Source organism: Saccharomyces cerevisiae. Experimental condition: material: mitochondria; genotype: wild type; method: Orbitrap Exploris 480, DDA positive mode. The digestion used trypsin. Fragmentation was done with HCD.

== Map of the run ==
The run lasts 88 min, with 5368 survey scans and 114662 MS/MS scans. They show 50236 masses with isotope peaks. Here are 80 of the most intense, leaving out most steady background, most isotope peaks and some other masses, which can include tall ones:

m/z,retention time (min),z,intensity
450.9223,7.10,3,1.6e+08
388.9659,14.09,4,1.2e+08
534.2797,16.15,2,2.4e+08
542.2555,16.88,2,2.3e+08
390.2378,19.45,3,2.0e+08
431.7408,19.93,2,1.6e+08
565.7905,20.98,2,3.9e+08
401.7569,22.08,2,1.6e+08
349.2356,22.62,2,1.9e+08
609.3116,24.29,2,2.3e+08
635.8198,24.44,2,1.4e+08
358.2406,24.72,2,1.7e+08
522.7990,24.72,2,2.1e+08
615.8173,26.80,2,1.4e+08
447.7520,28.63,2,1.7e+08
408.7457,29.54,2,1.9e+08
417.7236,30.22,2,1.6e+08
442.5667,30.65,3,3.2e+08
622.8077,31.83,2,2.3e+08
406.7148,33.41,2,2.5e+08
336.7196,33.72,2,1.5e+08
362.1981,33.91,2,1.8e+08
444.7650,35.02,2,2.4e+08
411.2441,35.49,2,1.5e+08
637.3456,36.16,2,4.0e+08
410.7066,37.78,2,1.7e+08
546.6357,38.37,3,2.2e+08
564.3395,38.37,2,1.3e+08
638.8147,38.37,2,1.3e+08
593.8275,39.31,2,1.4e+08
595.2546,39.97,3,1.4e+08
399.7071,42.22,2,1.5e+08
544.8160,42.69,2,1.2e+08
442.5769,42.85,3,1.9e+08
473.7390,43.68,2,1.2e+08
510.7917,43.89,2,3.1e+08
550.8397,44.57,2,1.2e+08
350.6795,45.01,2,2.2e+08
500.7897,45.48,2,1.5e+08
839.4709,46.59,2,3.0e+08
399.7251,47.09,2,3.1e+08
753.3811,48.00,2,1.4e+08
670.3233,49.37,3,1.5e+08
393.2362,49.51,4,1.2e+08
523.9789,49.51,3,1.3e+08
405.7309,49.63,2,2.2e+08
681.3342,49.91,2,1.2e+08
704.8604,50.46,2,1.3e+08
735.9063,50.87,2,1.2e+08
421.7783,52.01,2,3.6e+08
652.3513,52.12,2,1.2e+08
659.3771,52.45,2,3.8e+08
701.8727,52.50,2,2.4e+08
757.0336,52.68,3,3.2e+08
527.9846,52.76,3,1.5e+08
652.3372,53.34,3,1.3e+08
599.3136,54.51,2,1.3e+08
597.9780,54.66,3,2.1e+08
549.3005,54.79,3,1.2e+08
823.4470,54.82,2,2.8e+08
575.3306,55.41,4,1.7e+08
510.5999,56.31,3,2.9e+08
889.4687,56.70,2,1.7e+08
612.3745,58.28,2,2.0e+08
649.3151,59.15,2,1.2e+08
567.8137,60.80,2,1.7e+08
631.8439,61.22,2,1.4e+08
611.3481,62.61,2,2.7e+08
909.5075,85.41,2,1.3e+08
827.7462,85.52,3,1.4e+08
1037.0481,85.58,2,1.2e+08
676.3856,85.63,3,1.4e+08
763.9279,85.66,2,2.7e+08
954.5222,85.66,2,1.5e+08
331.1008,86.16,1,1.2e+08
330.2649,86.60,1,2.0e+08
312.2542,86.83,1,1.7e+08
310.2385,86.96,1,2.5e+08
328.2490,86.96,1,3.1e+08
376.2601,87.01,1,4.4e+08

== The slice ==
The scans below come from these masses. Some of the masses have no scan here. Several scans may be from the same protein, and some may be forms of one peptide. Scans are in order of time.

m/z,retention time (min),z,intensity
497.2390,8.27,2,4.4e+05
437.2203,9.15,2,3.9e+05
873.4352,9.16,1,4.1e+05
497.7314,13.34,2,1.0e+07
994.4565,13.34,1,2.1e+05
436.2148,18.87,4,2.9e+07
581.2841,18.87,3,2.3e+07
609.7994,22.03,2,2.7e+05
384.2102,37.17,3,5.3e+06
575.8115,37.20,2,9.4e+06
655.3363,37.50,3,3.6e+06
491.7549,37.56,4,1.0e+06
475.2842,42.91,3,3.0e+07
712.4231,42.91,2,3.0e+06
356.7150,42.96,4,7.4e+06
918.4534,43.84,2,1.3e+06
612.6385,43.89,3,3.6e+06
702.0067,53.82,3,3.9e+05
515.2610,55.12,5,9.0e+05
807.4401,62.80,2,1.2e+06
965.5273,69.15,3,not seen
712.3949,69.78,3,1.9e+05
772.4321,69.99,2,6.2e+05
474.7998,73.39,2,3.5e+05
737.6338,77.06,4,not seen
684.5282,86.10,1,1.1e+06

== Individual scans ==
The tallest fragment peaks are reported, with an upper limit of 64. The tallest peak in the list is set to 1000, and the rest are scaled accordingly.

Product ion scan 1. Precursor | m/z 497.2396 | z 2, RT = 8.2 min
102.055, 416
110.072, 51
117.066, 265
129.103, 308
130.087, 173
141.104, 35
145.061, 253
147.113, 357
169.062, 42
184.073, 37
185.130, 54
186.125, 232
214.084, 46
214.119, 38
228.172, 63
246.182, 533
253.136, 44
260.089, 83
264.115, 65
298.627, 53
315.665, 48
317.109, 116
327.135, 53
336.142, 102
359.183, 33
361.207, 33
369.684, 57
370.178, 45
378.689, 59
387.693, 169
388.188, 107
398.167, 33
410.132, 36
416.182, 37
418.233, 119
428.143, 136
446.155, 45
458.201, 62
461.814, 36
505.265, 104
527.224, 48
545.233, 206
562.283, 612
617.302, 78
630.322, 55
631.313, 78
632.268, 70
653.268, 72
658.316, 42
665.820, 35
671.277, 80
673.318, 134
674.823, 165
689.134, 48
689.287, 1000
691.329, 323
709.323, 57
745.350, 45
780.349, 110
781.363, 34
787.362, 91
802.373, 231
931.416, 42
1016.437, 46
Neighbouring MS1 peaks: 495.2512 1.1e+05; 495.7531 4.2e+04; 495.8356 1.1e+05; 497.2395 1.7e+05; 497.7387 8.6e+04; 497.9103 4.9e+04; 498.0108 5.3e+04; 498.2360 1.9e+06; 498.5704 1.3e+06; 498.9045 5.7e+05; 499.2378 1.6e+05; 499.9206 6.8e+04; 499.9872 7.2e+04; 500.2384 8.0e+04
Peak labels: 147.113: y1, 709.323: y6, 780.349: y7, 214.119: b2, 632.268: b6, 129.103: y1-H2O, 130.087: y1-NH3, 186.125: a2, 102.055: Imm-E
Candidate: NVASEMNTK [strong]
Likely also present: GSSARDDIEGSGDVK (3+), giving 145.061: b2, 246.182: y2, 361.207: y3, 418.233: y4, 505.265: y5, 562.283: y6, 689.287: b7, 691.329: y7, 802.373: b8, 931.416: b9

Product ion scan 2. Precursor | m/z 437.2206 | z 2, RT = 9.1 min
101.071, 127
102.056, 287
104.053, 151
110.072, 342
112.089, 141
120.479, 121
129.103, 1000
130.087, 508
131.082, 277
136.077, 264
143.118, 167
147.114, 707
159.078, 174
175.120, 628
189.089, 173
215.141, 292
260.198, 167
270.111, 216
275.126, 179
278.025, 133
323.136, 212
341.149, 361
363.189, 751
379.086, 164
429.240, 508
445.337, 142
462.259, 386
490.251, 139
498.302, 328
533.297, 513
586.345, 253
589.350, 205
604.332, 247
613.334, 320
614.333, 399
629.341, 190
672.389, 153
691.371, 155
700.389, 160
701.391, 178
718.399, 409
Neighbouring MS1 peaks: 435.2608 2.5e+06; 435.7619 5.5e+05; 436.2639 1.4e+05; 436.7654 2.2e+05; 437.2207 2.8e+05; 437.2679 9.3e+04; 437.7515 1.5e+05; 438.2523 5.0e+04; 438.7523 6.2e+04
Peak labels: 147.114: y1, 363.189: y3, 462.259: y4, 533.297: y5, 604.332: y6, 691.371: y7, 270.111: b3, 341.149: b4, 129.103: y1-H2O, 130.087: y1-NH3, 323.136: b4-H2O, 101.071: Imm-Q, 102.056: Imm-E
Candidate: [Gln->pyro-Glu]-QASAAVSEK [very strong]

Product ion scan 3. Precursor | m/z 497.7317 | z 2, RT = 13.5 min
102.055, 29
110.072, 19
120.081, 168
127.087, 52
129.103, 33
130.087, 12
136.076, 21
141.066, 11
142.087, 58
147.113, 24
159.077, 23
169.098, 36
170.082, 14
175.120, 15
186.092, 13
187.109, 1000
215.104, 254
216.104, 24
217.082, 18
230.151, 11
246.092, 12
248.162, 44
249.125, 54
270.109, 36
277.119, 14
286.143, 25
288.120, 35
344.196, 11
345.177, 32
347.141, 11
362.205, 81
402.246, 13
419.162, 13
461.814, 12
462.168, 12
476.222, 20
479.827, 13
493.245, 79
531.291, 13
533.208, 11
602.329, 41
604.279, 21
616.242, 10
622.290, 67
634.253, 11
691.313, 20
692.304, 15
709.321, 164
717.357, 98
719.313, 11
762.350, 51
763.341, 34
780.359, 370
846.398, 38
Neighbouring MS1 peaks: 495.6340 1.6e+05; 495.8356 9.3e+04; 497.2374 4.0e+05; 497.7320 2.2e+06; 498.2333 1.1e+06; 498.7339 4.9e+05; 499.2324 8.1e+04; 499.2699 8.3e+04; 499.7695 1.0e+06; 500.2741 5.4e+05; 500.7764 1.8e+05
Compared with scan 1, this peptide measures about 0.98 Da heavier. The peaks in common include scan 1's y1, y6 and y7. Shifted by that mass: scan 1's b2 to 215.104.
Peak labels: 147.113: y1, 248.162: y2, 362.205: y3, 493.245: y4, 622.290: y5, 709.321: y6, 780.359: y7, 215.104: b2, 286.143: b3, 129.103: y1-H2O, 130.087: y1-NH3, 230.151: y2-H2O, 344.196: y3-H2O, 345.177: y3-NH3, 476.222: y4-NH3, 604.279: y5-H2O, 691.313: y6-H2O, 762.350: y7-H2O, 187.109: a2, 141.066: internal-AS-H2O, 159.077: internal-AS, 217.082: internal-SE, 246.092: internal-MN, 270.109: internal-ASE-H2O, 288.120: internal-ASE, 347.141: internal-MNT, 419.162: internal-ASEM, 462.168: internal-SEMN, 102.055: Imm-E
Candidate: N[Deamidated]VASEMNTK [very strong]

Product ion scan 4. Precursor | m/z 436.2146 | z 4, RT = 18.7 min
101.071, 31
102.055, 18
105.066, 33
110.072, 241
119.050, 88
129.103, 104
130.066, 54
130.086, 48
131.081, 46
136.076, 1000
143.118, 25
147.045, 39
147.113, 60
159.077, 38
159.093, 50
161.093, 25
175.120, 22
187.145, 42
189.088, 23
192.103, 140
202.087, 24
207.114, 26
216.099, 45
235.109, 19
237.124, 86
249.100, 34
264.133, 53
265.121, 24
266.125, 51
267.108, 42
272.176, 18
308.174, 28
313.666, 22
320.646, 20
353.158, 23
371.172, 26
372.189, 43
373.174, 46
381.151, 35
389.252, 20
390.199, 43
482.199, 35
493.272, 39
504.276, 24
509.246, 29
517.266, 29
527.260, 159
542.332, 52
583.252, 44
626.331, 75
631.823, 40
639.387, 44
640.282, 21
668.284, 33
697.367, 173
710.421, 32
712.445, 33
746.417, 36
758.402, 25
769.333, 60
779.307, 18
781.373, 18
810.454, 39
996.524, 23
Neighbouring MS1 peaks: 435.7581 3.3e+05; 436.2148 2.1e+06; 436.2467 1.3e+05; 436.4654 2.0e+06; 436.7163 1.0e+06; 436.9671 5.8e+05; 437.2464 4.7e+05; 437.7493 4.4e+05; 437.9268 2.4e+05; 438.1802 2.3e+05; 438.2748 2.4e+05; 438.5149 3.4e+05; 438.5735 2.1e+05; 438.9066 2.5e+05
Peak labels: 147.113: y1, 390.199: y3, 527.260: y4, 264.133: y4²⁺, 626.331: y5, 313.666: y5²⁺, 697.367: y6, 810.454: y7, 996.524: y8, 631.823: y10²⁺, 265.121: b2, 129.103: y1-H2O, 130.086: y1-NH3, 372.189: y3-H2O, 373.174: y3-NH3, 509.246: y4-H2O, 781.373: y13-NH3²⁺, 237.124: a2, 161.093: internal-TS-CO, 189.088: internal-TS, 216.099: internal-SQ, 249.100: internal-HE-H2O, 266.125: internal-QH, 267.108: internal-HE, 308.174: internal-AVH, 353.158: internal-SQH, 381.151: internal-HQD, 482.199: internal-SQHE, 101.071: Imm-Q, 102.055: Imm-E, 110.072: Imm-H, 136.076: Imm-Y, 159.093: Imm-W
Candidate: YTSQHEWIAVHQDK [very strong]

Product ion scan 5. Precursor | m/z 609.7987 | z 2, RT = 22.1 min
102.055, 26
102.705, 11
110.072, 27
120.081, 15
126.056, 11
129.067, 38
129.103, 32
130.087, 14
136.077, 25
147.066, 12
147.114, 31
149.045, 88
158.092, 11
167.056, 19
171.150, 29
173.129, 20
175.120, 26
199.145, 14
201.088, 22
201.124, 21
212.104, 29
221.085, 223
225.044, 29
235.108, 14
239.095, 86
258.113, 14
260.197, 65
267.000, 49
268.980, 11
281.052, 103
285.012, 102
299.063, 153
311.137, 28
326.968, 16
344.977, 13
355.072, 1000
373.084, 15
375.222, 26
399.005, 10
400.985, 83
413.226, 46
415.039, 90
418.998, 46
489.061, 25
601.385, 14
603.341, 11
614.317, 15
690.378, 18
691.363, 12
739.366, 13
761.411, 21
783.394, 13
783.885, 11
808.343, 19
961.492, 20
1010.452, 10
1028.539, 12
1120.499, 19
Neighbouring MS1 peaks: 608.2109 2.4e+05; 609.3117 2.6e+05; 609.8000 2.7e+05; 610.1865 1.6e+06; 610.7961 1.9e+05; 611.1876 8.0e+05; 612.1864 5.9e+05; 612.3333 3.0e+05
Peak labels: 147.114: y1, 260.197: y2, 375.222: y3, 603.341: y5, 690.378: y6, 761.411: y7, 961.492: y9, 258.113: b2, 129.103: y1-H2O, 130.087: y1-NH3, 311.137: b3-H2O, 102.055: a1
Candidate: EQAEASIDN[Deamidated]LK [strong]

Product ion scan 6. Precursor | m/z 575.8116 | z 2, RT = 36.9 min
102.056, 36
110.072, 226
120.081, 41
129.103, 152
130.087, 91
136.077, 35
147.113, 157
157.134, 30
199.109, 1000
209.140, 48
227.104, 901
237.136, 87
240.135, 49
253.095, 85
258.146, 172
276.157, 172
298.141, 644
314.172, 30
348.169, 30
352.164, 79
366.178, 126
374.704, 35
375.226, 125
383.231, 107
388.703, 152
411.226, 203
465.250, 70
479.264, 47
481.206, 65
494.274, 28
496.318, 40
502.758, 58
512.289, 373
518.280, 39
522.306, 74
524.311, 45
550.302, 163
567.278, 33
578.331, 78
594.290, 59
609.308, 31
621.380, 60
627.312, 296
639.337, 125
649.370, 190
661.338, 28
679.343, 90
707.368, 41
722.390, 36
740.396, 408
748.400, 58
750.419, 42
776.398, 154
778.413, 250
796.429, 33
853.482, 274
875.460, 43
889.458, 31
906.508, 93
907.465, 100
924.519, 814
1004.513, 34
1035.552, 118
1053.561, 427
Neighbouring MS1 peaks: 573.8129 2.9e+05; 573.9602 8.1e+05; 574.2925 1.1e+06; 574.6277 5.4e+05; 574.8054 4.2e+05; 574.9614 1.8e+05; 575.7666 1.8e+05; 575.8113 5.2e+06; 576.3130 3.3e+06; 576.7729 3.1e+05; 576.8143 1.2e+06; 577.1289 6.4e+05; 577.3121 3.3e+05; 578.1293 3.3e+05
Peak labels: 147.113: y1, 276.157: y2, 375.226: y3, 512.289: y4, 627.312: y5, 740.396: y6, 853.482: y7, 924.519: y8, 1053.561: y9, 227.104: b2, 298.141: b3, 411.226: b4, 524.311: b5, 639.337: b6, 776.398: b7, 388.703: b7²⁺, 875.460: b8, 1004.513: b9, 502.758: b9²⁺, 129.103: y1-H2O, 130.087: y1-NH3, 258.146: y2-H2O, 494.274: y4-H2O, 609.308: y5-H2O, 722.390: y6-H2O, 906.508: y8-H2O, 1035.552: y9-H2O, 518.280: y9-H2O²⁺, 199.109: a2, 383.231: a4, 496.318: a5, 748.400: a7, 209.140: internal-HV-CO, 237.136: internal-HV, 253.095: internal-DH, 314.172: internal-EAL, 352.164: internal-DHV, 366.178: internal-IDH, 465.250: internal-IDHV, 479.264: internal-LIDH, 481.206: internal-DHVE, 102.056: Imm-E, 110.072: Imm-H
Candidate: PEALIDHVEK [very strong]

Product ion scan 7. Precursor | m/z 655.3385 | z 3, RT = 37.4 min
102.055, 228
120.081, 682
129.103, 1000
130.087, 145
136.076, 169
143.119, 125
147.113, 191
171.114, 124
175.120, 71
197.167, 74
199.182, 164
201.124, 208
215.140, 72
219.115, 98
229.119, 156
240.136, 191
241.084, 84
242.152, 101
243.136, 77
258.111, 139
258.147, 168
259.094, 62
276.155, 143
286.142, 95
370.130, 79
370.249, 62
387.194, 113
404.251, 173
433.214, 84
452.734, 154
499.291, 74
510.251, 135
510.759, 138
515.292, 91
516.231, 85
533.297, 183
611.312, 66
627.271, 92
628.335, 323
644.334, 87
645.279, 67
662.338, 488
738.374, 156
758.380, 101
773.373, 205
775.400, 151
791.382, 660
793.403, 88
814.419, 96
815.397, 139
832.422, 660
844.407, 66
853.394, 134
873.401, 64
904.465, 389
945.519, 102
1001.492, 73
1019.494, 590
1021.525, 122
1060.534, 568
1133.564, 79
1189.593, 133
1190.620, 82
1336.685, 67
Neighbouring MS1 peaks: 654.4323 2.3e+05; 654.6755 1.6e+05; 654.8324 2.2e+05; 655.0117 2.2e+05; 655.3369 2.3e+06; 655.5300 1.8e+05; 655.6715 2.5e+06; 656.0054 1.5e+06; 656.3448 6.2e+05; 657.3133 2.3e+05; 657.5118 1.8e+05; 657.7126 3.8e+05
Peak labels: 147.113: y1, 276.155: y2, 404.251: y3, 533.297: y4, 662.338: y5, 791.382: y6, 904.465: y7, 452.734: y7²⁺, 1019.494: y8, 510.251: y8²⁺, 1189.593: y10, 1336.685: y11, 370.249: b3, 499.291: b4, 628.335: b5, 775.400: b6, 832.422: b7, 945.519: b8, 1060.534: b9, 129.103: y1-H2O, 130.087: y1-NH3, 258.147: y2-H2O, 515.292: y4-H2O, 644.334: y5-H2O, 773.373: y6-H2O, 387.194: y6-H2O²⁺, 1001.492: y8-H2O, 853.394: y14-NH3²⁺, 611.312: b5-NH3, 758.380: b6-NH3, 814.419: b7-H2O, 815.397: b7-NH3, 143.119: internal-GL-CO, 171.114: internal-GL, 201.124: internal-LD-CO, 215.140: internal-LE-CO, 229.119: internal-LD, 241.084: internal-EE-H2O, 242.152: internal-IQ, 243.136: internal-LE, 258.111: internal-QE, 259.094: internal-EE, 286.142: internal-GLD, 516.231: internal-EEEK, 102.055: Imm-E, 120.081: Imm-F
Candidate: KIQEEFGLDLEEEKEK [very strong]

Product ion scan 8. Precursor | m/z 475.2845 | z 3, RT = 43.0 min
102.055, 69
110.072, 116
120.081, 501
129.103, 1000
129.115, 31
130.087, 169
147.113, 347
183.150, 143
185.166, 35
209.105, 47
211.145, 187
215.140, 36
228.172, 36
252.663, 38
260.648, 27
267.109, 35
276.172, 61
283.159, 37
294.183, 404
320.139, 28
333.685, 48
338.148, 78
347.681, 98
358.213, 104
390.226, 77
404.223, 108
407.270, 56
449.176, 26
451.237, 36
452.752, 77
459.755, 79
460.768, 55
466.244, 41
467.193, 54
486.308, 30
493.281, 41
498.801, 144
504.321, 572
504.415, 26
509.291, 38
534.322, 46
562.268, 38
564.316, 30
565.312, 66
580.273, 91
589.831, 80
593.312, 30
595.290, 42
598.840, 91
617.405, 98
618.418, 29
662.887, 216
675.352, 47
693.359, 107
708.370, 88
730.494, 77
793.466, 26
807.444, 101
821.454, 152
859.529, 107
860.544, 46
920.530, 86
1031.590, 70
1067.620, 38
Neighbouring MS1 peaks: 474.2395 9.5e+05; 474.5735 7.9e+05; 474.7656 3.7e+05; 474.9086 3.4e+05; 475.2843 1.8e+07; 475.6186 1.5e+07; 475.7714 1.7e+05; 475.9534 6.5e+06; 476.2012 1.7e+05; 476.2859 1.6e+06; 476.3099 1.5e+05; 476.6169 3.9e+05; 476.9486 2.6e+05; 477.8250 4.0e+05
Peak labels: 147.113: y1, 294.183: y2, 407.270: y3, 504.321: y4, 252.663: y4²⁺, 617.405: y5, 730.494: y6, 859.529: y7, 498.801: y8²⁺, 1067.620: y9, 534.322: y9²⁺, 598.840: y10²⁺, 662.887: y11²⁺, 228.172: b2, 565.312: b5, 283.159: b5²⁺, 347.681: b6²⁺, 807.444: b7, 404.223: b7²⁺, 920.530: b8, 460.768: b8²⁺, 509.291: b9²⁺, 129.103: y1-H2O, 130.087: y1-NH3, 276.172: y2-H2O, 486.308: y4-H2O, 589.831: y10-H2O²⁺, 211.145: b2-NH3, 209.105: internal-AH, 267.109: internal-HE, 320.139: internal-EAH-H2O, 338.148: internal-EAH, 358.213: internal-PLF, 466.244: internal-KEAH, 467.193: internal-EAHE, 493.281: internal-HELI, 102.055: Imm-E, 110.072: Imm-H, 120.081: Imm-F
Candidate: VKEAHELIPLFK [very strong]

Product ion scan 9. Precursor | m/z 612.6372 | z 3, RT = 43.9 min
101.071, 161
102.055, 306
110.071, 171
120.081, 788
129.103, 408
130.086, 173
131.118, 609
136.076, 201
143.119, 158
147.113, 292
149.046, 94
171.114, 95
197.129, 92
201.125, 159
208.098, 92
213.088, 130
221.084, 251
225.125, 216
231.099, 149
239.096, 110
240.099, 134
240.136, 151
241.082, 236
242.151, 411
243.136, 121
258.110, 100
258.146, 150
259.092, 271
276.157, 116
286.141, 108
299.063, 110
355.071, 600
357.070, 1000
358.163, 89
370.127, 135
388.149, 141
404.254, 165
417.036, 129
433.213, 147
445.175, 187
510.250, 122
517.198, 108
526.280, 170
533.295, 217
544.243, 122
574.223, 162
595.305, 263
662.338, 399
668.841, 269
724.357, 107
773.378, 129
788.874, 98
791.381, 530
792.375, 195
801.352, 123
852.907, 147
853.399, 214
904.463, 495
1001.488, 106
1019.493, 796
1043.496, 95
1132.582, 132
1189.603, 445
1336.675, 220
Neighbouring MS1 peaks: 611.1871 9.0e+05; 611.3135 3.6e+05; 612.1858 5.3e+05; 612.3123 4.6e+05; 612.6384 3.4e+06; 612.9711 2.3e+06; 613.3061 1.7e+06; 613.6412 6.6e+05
Relative to scan 7, the neutral mass is about 128.10 Da lighter. The peaks in common include scan 7's y4, y5, y6, y7, y8, y8²⁺, y10 and y11. Moved by the same mass: that scan's b3 to 242.151 (b2 here).
Peak labels: 147.113: y1, 276.157: y2, 404.254: y3, 533.295: y4, 662.338: y5, 791.381: y6, 904.463: y7, 1019.493: y8, 510.250: y8²⁺, 1132.582: y9, 1189.603: y10, 595.305: y10²⁺, 1336.675: y11, 668.841: y11²⁺, 242.151: b2, 129.103: y1-H2O, 130.086: y1-NH3, 258.146: y2-H2O, 773.378: y6-H2O, 1001.488: y8-H2O, 724.357: y12-H2O²⁺, 788.874: y13-H2O²⁺, 852.907: y14-H2O²⁺, 853.399: y14-NH3²⁺, 225.125: b2-NH3, 143.119: internal-GL-CO, 171.114: internal-GL, 231.099: internal-EE-CO, 240.099: internal-QE-H2O, 241.082: internal-EE-H2O, 243.136: internal-LE, 258.110: internal-QE, 259.092: internal-EE, 286.141: internal-GLD, 358.163: internal-DLE, 433.213: internal-FGLD, 101.071: Imm-Q, 102.055: Imm-E, 120.081: Imm-F
Candidate: IQEEFGLDLEEEKEK [very strong]

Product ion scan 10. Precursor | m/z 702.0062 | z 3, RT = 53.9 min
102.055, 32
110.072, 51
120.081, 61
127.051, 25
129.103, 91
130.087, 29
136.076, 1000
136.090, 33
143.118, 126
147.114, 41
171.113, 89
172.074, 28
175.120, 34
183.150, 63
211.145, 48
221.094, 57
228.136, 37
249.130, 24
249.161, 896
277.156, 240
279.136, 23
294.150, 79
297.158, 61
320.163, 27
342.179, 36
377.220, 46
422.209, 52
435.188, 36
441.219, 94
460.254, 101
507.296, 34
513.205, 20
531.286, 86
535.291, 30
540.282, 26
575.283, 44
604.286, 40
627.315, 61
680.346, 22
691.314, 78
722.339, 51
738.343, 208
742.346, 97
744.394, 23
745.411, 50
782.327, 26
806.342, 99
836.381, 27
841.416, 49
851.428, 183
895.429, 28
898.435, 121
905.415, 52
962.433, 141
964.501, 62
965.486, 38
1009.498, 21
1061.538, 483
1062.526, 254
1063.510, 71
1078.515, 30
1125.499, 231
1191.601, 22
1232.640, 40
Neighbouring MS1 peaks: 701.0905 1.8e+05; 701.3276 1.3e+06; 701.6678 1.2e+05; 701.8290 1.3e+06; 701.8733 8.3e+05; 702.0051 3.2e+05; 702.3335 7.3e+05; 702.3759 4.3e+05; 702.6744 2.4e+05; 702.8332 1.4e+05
Peak labels: 147.114: y1, 722.339: y6, 836.381: y7, 1078.515: y9, 1191.601: y10, 129.103: y1-H2O, 130.087: y1-NH3, 277.156: y2-NH3, 782.327: b7-H2O, 1009.498: b9-NH3, 102.055: a1, 110.072: Imm-H, 120.081: Imm-F
Candidate: EFNTGHNLLLENPEDSFK [strong]
Likely also present: GLGNPLLYDGVER (2+), giving 171.113: b2, 175.120: y1, 228.136: b3, 342.179: b4, 460.254: y4, 575.283: y5, 738.343: y6, 851.428: y7, 1232.640: y11

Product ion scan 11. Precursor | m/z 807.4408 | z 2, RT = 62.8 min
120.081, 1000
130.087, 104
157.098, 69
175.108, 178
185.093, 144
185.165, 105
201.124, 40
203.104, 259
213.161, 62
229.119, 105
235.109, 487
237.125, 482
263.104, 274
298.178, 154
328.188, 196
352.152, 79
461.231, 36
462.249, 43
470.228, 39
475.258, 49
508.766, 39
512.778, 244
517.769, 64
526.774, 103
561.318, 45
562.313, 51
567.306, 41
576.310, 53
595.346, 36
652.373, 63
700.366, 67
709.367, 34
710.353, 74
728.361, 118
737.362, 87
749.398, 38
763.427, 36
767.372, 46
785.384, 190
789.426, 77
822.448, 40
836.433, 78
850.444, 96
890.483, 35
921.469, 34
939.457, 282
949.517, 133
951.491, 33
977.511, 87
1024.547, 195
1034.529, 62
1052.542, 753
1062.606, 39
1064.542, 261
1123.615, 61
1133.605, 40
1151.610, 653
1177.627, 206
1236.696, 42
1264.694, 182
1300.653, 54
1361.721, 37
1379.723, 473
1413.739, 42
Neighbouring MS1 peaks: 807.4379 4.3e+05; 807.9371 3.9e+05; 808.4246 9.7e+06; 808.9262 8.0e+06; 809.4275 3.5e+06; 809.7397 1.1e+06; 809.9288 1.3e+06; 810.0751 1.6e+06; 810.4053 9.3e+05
Peak labels: 789.426: y7, 890.483: y8, 977.511: y9, 1064.542: y10, 1024.547: b11
Candidate: ILPPAGSSTSISRGNR with an M+1 precursor [weak]

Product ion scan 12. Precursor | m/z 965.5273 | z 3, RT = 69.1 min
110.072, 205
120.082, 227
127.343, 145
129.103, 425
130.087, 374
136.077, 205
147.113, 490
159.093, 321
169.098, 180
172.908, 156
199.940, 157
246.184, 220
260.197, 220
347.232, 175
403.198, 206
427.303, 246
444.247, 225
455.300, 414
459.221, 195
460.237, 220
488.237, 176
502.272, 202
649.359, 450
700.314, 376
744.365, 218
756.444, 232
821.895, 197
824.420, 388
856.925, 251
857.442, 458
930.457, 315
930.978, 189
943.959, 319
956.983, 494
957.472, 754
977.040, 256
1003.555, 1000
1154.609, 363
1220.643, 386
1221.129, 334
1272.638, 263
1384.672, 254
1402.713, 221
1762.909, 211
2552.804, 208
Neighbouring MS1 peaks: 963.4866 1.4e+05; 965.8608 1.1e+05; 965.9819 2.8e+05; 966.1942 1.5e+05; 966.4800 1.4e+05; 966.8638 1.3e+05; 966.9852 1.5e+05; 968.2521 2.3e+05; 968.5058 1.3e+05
Peak labels: 147.113: y1, 260.197: y2, 649.359: y5, 1003.555: y8, 502.272: y8²⁺, 1220.643: y21²⁺, 455.300: b4, 756.444: b7, 1154.609: b10, 129.103: y1-H2O, 130.087: y1-NH3, 427.303: a4, 700.314: internal-PGFWPD, 120.082: Imm-F, 136.077: Imm-Y, 159.093: Imm-W
Candidate: KLNVPGFWPDPATLNQIPKEPYEIK [strong]

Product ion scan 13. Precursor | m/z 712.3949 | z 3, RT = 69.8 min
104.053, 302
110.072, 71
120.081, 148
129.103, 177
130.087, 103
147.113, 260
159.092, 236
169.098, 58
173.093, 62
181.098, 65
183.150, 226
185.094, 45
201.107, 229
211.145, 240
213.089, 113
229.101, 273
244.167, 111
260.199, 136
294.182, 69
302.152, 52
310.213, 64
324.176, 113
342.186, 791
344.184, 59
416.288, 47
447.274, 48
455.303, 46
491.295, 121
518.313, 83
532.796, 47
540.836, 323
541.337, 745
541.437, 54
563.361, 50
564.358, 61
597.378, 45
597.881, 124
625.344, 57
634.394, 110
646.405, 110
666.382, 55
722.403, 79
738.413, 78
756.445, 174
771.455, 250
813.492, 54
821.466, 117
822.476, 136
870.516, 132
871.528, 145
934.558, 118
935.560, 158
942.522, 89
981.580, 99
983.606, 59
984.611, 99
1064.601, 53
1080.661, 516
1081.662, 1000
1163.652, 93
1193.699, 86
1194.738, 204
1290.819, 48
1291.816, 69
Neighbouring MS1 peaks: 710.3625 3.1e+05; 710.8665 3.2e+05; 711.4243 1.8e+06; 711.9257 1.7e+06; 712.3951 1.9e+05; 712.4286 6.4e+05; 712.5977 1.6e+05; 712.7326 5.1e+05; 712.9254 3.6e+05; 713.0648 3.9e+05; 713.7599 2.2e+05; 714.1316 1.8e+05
Compared with scan 12, this peptide measures about 759.40 Da lighter. Recurring here: that scan's b4, b7 and y1.
Peak labels: 147.113: y1, 244.167: y2, 813.492: y7, 981.580: y9, 491.295: y9²⁺, 455.303: b4, 756.445: b7, 942.522: b8, 129.103: y1-H2O, 130.087: y1-NH3, 120.081: Imm-F, 159.092: Imm-W
Candidate: KLNVPGFWPDPATLNQIPK [strong]

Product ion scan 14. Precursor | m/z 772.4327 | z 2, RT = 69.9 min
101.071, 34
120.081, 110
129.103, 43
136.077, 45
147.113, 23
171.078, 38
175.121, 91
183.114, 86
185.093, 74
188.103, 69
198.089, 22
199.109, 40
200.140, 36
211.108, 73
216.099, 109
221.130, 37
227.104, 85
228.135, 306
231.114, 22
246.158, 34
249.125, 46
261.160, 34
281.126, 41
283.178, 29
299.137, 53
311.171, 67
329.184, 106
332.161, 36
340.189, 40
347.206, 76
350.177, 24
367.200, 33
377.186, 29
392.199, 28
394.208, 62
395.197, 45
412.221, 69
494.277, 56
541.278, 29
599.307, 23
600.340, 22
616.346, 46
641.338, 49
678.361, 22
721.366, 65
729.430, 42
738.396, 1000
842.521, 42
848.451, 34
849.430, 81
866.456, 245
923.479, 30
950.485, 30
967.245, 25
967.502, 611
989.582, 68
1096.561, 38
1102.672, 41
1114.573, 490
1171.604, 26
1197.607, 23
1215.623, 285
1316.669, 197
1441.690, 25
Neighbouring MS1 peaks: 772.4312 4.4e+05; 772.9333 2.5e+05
Peak labels: 147.113: y1, 261.160: y2, 616.346: y6, 729.430: y7, 842.521: y8, 989.582: y9, 1102.672: y10, 216.099: b2, 129.103: y1-H2O, 599.307: y6-NH3, 198.089: b2-H2O, 1096.561: b10-NH3, 188.103: a2, 120.081: Imm-F
Candidate: NTPEIFLIANVANK [strong]

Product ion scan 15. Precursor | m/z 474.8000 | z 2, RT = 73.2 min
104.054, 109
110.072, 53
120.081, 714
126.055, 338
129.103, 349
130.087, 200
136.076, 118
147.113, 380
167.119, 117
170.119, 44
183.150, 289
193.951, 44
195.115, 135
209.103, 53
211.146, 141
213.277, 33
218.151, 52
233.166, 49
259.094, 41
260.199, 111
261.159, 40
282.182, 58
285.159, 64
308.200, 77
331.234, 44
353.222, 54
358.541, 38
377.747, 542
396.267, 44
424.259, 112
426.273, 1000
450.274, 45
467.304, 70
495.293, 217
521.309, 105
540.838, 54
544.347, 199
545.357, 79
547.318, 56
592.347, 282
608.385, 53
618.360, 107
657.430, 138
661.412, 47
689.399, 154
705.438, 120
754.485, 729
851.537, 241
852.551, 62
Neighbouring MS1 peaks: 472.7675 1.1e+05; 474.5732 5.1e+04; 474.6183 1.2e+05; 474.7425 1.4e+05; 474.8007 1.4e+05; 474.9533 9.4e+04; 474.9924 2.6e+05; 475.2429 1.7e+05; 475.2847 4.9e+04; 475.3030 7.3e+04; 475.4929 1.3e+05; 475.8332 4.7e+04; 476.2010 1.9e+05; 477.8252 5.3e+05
Peak labels: 147.113: y1, 260.199: y2, 331.234: y3, 618.360: b5, 689.399: b6, 129.103: y1-H2O, 130.087: y1-NH3, 120.081: Imm-F
Candidate: KKDVFALK [very weak]

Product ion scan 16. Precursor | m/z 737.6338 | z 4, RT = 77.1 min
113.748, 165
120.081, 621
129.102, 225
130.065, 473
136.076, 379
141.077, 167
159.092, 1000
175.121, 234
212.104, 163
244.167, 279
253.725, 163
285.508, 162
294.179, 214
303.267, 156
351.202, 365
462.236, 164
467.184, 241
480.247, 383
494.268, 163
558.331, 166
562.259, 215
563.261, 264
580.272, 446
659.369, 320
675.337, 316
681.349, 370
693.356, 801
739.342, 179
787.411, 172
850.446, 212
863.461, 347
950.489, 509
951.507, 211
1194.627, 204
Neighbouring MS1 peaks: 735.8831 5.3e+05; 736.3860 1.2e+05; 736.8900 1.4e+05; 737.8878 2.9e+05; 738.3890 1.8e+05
Peak labels: 244.167: y2, 558.331: y6, 659.369: y7, 863.461: y9, 950.489: y10, 467.184: b4, 580.272: b5, 693.356: b6, 129.102: y1-H2O, 562.259: b5-H2O, 675.337: b6-H2O, 462.236: internal-GQYL, 120.081: Imm-F, 136.076: Imm-Y, 159.092: Imm-W
Candidate: EAHELIPLFKN[Deamidated]GQYLGWSGFTGVGTPK [strong]

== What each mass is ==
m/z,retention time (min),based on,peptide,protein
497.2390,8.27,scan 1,NVASEMNTK,SDH3
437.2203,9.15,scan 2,[Gln->pyro-Glu]-QASAAVSEK,ZEO1
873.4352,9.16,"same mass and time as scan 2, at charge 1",[Gln->pyro-Glu]-QASAAVSEK,ZEO1
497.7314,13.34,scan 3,N[Deamidated]VASEMNTK,SDH3
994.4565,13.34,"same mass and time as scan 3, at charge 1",N[Deamidated]VASEMNTK,SDH3
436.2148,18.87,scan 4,YTSQHEWIAVHQDK,GCV3
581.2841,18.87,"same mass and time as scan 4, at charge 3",YTSQHEWIAVHQDK,GCV3
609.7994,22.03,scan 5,EQAEASIDN[Deamidated]LK,ZEO1
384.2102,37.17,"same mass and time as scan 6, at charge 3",PEALIDHVEK,ACH1
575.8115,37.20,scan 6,PEALIDHVEK,ACH1
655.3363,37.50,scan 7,KIQEEFGLDLEEEKEK,PET100
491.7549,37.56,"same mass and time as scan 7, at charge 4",KIQEEFGLDLEEEKEK,PET100
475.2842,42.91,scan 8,VKEAHELIPLFK,ACH1
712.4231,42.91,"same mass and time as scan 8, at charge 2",VKEAHELIPLFK,ACH1
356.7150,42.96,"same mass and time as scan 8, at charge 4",VKEAHELIPLFK,ACH1
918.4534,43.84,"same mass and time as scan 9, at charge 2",IQEEFGLDLEEEKEK,PET100
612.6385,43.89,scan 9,IQEEFGLDLEEEKEK,PET100
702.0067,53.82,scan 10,EFNTGHNLLLENPEDSFK,EAT1
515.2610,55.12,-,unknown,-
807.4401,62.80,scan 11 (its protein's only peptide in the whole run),ILPPAGSSTSISRGNR with an M+1 precursor (uncertain),"PTK1, if the peptide is right (rests on one peptide)"
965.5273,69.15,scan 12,KLNVPGFWPDPATLNQIPKEPYEIK,PET100
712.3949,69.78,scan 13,KLNVPGFWPDPATLNQIPK,PET100
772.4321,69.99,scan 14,NTPEIFLIANVANK,UBX2
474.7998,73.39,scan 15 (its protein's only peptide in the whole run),KKDVFALK (only a guess),"PTK1, if the peptide is right (rests on one peptide)"
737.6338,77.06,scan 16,EAHELIPLFKN[Deamidated]GQYLGWSGFTGVGTPK,ACH1
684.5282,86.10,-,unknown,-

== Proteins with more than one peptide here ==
- Scans 2 and 5: 2 peptides of Protein ZEO1 (ZEO1, Q08245). These scans cover residues 35-45 and 83-91 of its 113 residues.
- Scans 6, 8 and 16: 3 peptides of Acetyl-CoA hydrolase (ACH1, P32316). These scans cover residues 20-48 and 51-60 of its 526 residues.
- Scans 7, 9, 12 and 13: 4 peptides of Protein PET100, mitochondrial (PET100, P38958). These scans cover residues 42-66 and 86-101 of its 111 residues.